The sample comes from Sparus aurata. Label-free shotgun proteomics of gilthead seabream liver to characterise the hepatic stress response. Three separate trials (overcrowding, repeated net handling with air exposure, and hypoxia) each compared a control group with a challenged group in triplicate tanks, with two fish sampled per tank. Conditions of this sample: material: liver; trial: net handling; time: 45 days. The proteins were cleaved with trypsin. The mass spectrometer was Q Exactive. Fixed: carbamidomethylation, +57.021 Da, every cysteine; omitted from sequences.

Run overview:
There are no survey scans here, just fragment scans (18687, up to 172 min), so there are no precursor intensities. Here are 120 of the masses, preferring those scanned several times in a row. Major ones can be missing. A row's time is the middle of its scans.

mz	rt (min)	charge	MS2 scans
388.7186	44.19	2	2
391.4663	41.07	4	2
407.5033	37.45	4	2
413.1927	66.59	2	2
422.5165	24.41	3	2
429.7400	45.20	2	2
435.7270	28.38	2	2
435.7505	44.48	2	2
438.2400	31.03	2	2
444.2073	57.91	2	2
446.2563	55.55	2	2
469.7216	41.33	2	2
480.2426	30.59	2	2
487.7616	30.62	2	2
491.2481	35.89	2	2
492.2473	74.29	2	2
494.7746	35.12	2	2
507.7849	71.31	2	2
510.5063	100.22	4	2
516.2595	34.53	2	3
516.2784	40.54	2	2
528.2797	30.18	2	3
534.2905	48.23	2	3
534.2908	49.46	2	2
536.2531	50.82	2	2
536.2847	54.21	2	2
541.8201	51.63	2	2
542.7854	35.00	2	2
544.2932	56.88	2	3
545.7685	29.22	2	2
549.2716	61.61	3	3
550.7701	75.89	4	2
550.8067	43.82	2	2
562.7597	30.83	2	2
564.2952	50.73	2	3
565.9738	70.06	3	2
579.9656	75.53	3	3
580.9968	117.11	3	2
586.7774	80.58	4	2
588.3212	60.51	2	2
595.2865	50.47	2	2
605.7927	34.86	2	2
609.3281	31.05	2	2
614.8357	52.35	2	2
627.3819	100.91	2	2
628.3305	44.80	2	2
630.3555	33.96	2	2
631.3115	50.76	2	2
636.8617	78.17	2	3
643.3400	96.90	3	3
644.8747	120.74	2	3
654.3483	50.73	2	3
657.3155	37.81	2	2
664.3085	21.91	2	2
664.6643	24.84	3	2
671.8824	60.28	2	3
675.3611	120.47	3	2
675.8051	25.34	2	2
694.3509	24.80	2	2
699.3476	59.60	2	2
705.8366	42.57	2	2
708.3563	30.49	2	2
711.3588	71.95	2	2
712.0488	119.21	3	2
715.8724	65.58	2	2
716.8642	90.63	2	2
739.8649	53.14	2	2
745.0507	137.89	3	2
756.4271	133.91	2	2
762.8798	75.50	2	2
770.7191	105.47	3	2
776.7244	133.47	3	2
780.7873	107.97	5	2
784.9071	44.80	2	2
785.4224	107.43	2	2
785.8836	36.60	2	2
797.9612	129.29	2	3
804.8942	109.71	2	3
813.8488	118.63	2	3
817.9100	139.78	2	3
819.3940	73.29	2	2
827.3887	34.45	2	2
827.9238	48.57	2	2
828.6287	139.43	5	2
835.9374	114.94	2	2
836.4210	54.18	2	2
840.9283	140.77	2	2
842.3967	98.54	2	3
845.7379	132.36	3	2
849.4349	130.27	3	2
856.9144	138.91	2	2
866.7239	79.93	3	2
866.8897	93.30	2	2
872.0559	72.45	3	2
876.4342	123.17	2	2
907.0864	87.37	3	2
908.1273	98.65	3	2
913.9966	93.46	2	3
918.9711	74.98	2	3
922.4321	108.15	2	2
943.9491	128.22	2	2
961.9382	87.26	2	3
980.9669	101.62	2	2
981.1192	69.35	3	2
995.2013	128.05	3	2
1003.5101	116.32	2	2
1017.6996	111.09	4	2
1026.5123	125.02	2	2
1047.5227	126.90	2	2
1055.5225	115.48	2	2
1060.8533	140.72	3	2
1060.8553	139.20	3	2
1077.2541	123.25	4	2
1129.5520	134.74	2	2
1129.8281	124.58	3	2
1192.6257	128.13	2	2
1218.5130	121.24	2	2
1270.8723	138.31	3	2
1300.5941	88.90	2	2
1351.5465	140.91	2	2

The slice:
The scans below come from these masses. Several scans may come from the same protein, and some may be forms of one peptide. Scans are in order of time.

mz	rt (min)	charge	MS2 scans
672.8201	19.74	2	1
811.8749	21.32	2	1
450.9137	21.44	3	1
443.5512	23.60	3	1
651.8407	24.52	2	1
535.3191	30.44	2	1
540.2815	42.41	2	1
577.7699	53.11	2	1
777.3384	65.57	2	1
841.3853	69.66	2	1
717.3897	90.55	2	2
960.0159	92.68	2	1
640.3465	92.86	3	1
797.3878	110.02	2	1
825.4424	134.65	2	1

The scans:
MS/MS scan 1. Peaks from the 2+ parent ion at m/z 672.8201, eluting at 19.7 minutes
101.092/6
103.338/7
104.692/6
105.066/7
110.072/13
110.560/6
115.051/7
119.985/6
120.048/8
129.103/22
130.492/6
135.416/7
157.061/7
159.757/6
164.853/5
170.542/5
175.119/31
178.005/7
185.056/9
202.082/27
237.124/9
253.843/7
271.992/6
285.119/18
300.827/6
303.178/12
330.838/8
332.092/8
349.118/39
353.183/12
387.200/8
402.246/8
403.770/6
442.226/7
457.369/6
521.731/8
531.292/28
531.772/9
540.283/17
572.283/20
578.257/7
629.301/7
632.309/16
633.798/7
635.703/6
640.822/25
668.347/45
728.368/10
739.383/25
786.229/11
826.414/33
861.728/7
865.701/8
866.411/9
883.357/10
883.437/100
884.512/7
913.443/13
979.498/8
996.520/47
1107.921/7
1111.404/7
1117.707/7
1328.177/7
Interpretation: SNM[Oxidation]LGSAHEVQR (0.99)
Fragment annotation: 110.072 is Imm-H, 175.119 is y1, 185.056 is b2-NH3, 202.082 is b2, 285.119 is b3-CH4SO, 303.178 is y2, 332.092 is b3-NH3, 349.118 is b3, 402.246 is y3, 442.226 is y8++, 521.731 is b10++, 531.292 is y4, 540.283 is y10-CH4SO++, 572.283 is y10++, 629.301 is y11++, 640.822 is precursor-CH4SO++, 668.347 is y5, 739.383 is y6, 826.414 is y7, 866.411 is y8-NH3, 883.437 is y8, 979.498 is y9-NH3, 996.520 is y9

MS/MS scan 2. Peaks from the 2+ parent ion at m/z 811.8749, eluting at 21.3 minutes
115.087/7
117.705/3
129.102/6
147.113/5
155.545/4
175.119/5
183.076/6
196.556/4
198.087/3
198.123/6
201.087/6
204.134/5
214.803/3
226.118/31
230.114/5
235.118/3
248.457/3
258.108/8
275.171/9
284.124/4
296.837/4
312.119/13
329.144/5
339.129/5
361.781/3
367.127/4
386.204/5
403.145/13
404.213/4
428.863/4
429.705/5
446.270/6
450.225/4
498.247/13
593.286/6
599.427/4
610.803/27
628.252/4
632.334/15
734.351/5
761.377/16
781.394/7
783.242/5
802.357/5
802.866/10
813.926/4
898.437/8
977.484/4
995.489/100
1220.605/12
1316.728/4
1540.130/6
Interpretation: EASDPQPHEGESALR (0.99)
Fragment annotation: 175.119 is y1, 183.076 is b2-H2O, 198.123 is internal PQ-CO, 201.087 is b2, 226.118 is internal PQ, 235.118 is internal PH, 403.145 is b4, 446.270 is y4, 498.247 is y9++, 610.803 is y11++, 628.252 is b6, 632.334 is y6, 761.377 is y7, 802.866 is precursor-H2O++, 898.437 is y8, 977.484 is y9-H2O, 995.489 is y9, 1220.605 is y11

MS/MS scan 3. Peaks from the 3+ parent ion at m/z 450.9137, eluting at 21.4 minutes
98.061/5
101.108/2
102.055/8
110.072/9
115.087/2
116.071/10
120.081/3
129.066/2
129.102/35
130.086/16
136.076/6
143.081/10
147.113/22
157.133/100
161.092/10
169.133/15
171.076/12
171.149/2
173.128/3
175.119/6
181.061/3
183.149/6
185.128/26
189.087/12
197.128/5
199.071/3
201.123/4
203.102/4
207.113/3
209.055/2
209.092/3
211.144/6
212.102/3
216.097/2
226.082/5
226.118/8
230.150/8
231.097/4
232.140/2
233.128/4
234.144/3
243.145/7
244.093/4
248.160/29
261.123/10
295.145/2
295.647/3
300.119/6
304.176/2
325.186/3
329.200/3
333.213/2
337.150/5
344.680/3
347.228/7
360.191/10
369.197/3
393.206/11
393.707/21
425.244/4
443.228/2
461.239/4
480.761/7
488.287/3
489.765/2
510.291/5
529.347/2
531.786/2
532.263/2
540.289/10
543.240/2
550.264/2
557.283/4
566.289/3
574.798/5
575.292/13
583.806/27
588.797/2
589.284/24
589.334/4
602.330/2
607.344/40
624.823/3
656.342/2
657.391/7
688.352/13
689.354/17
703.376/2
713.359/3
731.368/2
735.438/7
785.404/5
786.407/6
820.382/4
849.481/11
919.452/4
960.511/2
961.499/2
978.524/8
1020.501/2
Interpretation: ALSTENKPYVTK (0.99)
Fragment annotation: 101.108 is Imm-K, 102.055 is Imm-E, 116.071 is y2-NH3++, 129.102 is y1-H2O, 130.086 is y1-NH3, 136.076 is Imm-Y, 147.113 is y1, 157.133 is a2, 161.092 is internal ST-CO, 171.076 is internal ST-H2O, 173.128 is internal LS-CO, 185.128 is b2, 189.087 is internal ST, 201.123 is internal LS, 203.102 is internal TE-CO, 216.097 is internal EN-CO, 226.082 is internal EN-H2O, 230.150 is y2-H2O, 231.097 is internal TE, 233.128 is internal PY-CO, 243.145 is internal NK, 244.093 is internal EN, 248.160 is y2, 261.123 is internal PY, 304.176 is y5++, 347.228 is y3, 360.191 is internal PYV, 425.244 is y7++, 461.239 is internal PYVT, 480.761 is y8-H2O++, 488.287 is internal KPYV, 489.765 is y8++, 510.291 is y4, 540.289 is y9++, 574.798 is y10-H2O++, 575.292 is y10-NH3++, 583.806 is y10++, 589.334 is y5-H2O, 607.344 is y5, 735.438 is y6, 849.481 is y7, 960.511 is y8-H2O, 961.499 is y8-NH3, 978.524 is y8
Likely interfering peptide: LPVGYHGR (2+, m/z 449.75): 175.119 is y1, 211.144 is b2, 232.140 is y2, 369.197 is y3, 532.263 is y4, 589.284 is y5, 688.352 is y6, 785.404 is y7

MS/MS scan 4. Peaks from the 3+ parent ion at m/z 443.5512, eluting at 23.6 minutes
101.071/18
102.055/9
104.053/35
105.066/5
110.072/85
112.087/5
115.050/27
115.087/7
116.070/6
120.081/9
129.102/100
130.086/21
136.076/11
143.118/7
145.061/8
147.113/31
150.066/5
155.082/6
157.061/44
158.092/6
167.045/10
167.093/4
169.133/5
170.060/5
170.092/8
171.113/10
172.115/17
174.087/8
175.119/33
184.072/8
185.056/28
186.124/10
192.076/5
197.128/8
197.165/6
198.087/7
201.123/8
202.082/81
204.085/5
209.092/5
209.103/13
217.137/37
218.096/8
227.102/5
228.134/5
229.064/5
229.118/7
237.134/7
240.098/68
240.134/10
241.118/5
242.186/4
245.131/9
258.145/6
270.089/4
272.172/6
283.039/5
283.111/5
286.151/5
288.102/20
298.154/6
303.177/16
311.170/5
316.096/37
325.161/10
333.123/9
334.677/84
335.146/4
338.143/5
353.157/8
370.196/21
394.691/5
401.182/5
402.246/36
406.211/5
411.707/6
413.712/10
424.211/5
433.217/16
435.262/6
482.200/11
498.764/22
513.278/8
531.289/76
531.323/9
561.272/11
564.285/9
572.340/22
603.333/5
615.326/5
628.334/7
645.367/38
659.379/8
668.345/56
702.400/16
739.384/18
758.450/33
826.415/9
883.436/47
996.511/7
Relative to scan 1, this peptide measures about 15.99 Da lighter. Shared peaks include that scan's y1, y2, y3, y4, y5, y6, y7 and y8. Moved by the same mass, divided by the ion's charge: that scan's b3 to 333.123, y10++ to 564.285.
Interpretation: SNMLGSAHEVQR (0.99)
Fragment annotation: 101.071 is Imm-Q, 102.055 is Imm-E, 104.053 is Imm-M, 110.072 is Imm-H, 112.087 is Imm-R-NH3, 143.118 is internal LG-CO, 145.061 is internal GS, 158.092 is y1-NH3, 171.113 is internal LG, 174.087 is a2, 175.119 is y1, 184.072 is b2-H2O, 185.056 is b2-NH3, 201.123 is internal EV-CO, 202.082 is b2, 209.103 is internal AH, 217.137 is internal ML-CO, 228.134 is internal VQ, 229.118 is internal EV, 240.134 is internal LGS-H2O, 245.131 is internal ML, 258.145 is internal LGS, 286.151 is y2-NH3, 303.177 is y2, 316.096 is b3-NH3, 333.123 is b3, 334.677 is y5++, 338.143 is internal AHE, 353.157 is internal GSAH, 370.196 is y6++, 402.246 is y3, 413.712 is y7++, 433.217 is y8-H2O++, 498.764 is y9++, 513.278 is y4-H2O, 531.289 is y4, 564.285 is y10++, 668.345 is y5, 739.384 is y6, 826.415 is y7, 883.436 is y8

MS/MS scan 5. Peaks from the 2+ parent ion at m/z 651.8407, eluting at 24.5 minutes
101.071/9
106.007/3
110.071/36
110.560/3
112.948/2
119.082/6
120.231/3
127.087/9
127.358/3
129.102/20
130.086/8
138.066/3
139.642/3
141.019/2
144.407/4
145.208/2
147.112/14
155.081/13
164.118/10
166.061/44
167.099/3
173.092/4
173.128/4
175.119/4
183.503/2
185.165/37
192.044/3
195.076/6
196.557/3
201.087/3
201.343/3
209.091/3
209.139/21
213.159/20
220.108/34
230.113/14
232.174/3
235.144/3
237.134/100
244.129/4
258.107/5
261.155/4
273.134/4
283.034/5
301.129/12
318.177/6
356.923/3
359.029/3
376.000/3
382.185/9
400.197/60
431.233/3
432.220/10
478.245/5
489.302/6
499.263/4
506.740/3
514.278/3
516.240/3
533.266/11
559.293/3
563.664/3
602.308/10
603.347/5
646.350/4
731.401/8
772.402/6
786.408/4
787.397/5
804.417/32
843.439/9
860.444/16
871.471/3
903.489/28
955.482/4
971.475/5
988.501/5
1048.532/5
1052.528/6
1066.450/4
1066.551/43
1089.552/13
Interpretation: VHYVGTLTNGNK (0.99)
Fragment annotation: 110.071 is Imm-H, 129.102 is y1-H2O, 130.086 is y1-NH3, 147.112 is y1, 209.139 is a2, 237.134 is b2, 244.129 is y2-NH3, 261.155 is y2, 273.134 is internal HY-CO, 301.129 is internal HY, 318.177 is y3, 382.185 is b3-H2O, 400.197 is b3, 432.220 is y4, 499.263 is b4, 516.240 is y5-NH3, 533.266 is y5, 602.308 is y11++, 646.350 is y6, 786.408 is y8-H2O, 787.397 is y8-NH3, 804.417 is y8, 871.471 is b8, 903.489 is y9, 1048.532 is y10-H2O, 1066.551 is y10
Likely interfering peptide: LVTQEQNTQIK (2+, m/z 651.36): 213.159 is b2, 489.302 is y4, 603.347 is y5, 731.401 is y6, 860.444 is y7, 988.501 is y8, 1089.552 is y9

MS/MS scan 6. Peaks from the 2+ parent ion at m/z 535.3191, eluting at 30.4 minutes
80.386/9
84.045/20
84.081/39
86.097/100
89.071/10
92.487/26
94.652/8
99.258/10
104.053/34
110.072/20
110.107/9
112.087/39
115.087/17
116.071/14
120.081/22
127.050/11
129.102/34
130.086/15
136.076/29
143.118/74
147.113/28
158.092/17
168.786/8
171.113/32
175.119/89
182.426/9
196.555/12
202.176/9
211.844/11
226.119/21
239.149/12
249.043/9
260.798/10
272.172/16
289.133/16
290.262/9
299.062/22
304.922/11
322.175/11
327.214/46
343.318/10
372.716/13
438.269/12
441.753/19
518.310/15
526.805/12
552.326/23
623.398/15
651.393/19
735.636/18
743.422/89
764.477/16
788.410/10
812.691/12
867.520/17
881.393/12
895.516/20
Interpretation: AVRPQVLMR (0.99)
Fragment annotation: 84.045 is Imm-Q-NH3, 86.097 is Imm-L/I, 104.053 is Imm-M, 112.087 is Imm-R-NH3, 143.118 is a2, 158.092 is y1-NH3, 171.113 is b2, 175.119 is y1, 226.119 is internal PQ, 289.133 is y2-NH3, 327.214 is b3, 438.269 is internal PQVL, 441.753 is y7-NH3++, 518.310 is y4, 526.805 is precursor-NH3++, 552.326 is b5, 623.398 is a6, 651.393 is b6, 743.422 is y6, 764.477 is b7, 867.520 is a8, 895.516 is b8

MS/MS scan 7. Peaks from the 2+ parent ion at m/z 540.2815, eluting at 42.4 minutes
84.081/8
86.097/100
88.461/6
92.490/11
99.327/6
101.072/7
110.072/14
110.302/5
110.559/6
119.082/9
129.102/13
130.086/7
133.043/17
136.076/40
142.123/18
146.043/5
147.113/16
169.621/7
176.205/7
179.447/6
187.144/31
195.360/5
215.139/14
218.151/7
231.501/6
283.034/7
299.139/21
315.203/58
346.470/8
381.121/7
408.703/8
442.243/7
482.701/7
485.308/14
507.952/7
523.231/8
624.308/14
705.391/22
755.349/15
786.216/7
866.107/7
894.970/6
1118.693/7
Interpretation: ITCGYGLPAK (0.99)
Fragment annotation: 84.081 is Imm-K-NH3, 86.097 is Imm-L/I, 129.102 is y1-H2O, 130.086 is y1-NH3, 133.043 is Imm-C(cam), 136.076 is Imm-Y, 147.113 is y1, 187.144 is a2, 215.139 is b2, 218.151 is y2, 315.203 is y3, 381.121 is internal CGY, 485.308 is y5, 705.391 is y7

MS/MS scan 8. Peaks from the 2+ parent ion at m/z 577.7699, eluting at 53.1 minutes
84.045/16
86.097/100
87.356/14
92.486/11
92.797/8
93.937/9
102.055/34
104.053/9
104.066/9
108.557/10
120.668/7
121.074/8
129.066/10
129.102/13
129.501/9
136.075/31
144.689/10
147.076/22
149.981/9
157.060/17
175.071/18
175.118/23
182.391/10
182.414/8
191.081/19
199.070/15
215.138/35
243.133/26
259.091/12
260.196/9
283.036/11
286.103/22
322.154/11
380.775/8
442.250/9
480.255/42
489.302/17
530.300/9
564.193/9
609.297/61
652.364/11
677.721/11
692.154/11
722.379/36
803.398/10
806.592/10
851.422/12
Interpretation: SSEEIESAFR (0.99)
Fragment annotation: 84.045 is Imm-E-H2O, 86.097 is Imm-L/I, 102.055 is Imm-E, 147.076 is a2, 157.060 is b2-H2O, 175.071 is b2, 175.118 is y1, 215.138 is internal EI-CO, 243.133 is internal EI, 259.091 is internal EE, 286.103 is b3-H2O, 480.255 is y4, 609.297 is y5, 722.379 is y6, 851.422 is y7

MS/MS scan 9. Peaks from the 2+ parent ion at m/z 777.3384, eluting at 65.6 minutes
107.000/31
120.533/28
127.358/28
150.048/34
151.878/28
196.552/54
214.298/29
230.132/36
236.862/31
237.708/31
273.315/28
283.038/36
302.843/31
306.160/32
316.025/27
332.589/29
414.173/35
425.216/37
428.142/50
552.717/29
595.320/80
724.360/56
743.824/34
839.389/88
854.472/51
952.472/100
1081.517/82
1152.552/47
Interpretation: unknown

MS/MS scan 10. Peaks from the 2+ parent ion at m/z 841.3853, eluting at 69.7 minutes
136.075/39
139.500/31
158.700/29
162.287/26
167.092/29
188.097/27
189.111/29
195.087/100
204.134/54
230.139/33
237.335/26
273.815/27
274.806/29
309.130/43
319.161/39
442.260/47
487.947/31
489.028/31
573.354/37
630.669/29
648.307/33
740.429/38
Interpretation: GHNQVDTAFMYVDGK (0.90)
Fragment annotation: 136.075 is Imm-Y, 167.092 is a2, 195.087 is b2, 204.134 is y2, 309.130 is b3, 319.161 is y3

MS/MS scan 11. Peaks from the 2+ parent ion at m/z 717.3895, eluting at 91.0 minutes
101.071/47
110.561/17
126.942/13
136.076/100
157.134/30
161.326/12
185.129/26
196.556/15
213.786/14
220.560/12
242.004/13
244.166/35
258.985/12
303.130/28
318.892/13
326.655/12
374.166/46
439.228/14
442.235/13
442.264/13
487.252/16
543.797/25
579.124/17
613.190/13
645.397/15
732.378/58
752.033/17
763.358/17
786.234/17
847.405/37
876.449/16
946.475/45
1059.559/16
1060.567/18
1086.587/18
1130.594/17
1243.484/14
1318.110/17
Interpretation: ALYPIIM[Oxidation]GSEVPK (0.90)
Fragment annotation: 136.076 is Imm-Y, 157.134 is a2, 185.129 is b2, 244.166 is y2, 543.797 is y10++, 876.449 is y8, 1086.587 is y10
Likely interfering peptide: SSQAIVDGAMNALR (2+, m/z 716.86): 303.130 is b3, 374.166 is b4, 487.252 is b5, 732.378 is y7, 847.405 is y8, 946.475 is y9, 1059.559 is y10, 1130.594 is y11

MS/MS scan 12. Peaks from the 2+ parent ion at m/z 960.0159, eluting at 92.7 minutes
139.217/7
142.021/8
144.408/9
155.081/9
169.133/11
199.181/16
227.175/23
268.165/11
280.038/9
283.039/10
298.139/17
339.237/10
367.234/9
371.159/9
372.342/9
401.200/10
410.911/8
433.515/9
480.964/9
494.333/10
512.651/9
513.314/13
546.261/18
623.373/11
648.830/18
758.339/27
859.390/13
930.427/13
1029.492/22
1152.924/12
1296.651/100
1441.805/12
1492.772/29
Interpretation: LIAEPVPGIVATPDEGNAR (0.90)
Fragment annotation: 155.081 is internal PG, 199.181 is a2, 227.175 is b2, 268.165 is internal PGI, 298.139 is internal AEP, 367.234 is internal VPGI, 546.261 is y5, 623.373 is b6, 648.830 is y13++, 758.339 is y7, 859.390 is y8, 930.427 is y9, 1029.492 is y10, 1296.651 is y13, 1492.772 is y15

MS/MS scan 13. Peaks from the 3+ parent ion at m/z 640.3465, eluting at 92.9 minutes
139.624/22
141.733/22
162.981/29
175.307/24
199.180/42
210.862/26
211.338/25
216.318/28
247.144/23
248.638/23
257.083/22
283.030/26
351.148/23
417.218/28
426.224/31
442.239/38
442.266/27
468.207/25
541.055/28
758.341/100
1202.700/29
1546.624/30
Interpretation: LIAEPVPGIVATPDEGNAR (0.60); or anything else (0.40)
Fragment annotation: 199.180 is a2, 417.218 is y4, 758.341 is y7

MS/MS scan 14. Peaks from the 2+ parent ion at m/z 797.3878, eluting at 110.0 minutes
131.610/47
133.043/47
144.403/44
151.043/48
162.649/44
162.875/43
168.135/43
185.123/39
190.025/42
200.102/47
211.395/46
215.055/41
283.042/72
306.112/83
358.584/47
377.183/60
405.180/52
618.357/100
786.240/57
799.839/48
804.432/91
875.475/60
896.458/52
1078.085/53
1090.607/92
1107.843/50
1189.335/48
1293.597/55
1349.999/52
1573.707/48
Interpretation: CTELNTAWSSLVGR (0.60); or anything else (0.40)
Fragment annotation: 133.043 is a1, 618.357 is y6, 804.432 is y7, 875.475 is y8

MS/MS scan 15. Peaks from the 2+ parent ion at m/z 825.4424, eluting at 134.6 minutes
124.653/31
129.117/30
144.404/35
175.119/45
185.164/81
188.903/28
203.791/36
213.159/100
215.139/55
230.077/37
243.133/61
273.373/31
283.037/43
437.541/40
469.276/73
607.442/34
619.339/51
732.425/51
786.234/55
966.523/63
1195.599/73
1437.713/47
Interpretation: VLLENDSFLTELTR (0.90)
Fragment annotation: 175.119 is y1, 185.164 is a2, 213.159 is b2, 215.139 is internal LT, 230.077 is internal ND, 243.133 is internal LE, 619.339 is y5, 732.425 is y6, 966.523 is y8, 1195.599 is y10, 1437.713 is y12

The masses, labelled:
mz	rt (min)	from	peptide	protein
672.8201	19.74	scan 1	SNM[Oxidation]LGSAHEVQR	SPTAN1
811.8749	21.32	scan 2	EASDPQPHEGESALR	capza1a
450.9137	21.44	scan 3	ALSTENKPYVTK	SPTAN1
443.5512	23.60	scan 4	SNMLGSAHEVQR	SPTAN1
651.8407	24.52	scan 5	VHYVGTLTNGNK	peptidylprolyl isomerase (A0A671TUY9)
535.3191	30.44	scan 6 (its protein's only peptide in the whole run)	AVRPQVLMR	RPL34 (rests on one peptide)
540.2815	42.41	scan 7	ITCGYGLPAK	MACROD1
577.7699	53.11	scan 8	SSEEIESAFR	SPTAN1
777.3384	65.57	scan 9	no label	-
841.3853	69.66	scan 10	GHNQVDTAFMYVDGK	AKR7L
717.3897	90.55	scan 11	ALYPIIM[Oxidation]GSEVPK	gstt1a
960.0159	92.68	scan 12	LIAEPVPGIVATPDEGNAR	ube2nb
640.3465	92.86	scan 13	LIAEPVPGIVATPDEGNAR (uncertain)	ube2nb, if the peptide is right
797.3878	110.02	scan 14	CTELNTAWSSLVGR (uncertain)	SPTAN1, if the peptide is right
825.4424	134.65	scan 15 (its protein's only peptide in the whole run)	VLLENDSFLTELTR	SRP14 (rests on one peptide)

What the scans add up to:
- Scans 1, 3, 4 and 8: 3 peptides of Spectrin alpha chain, non-erythrocytic 1 (SPTAN1, A0A671Y1K4). These scans cover residues 1251-1262 and 2435-2456 of its 2502 residues. Scan 14 may belong here too.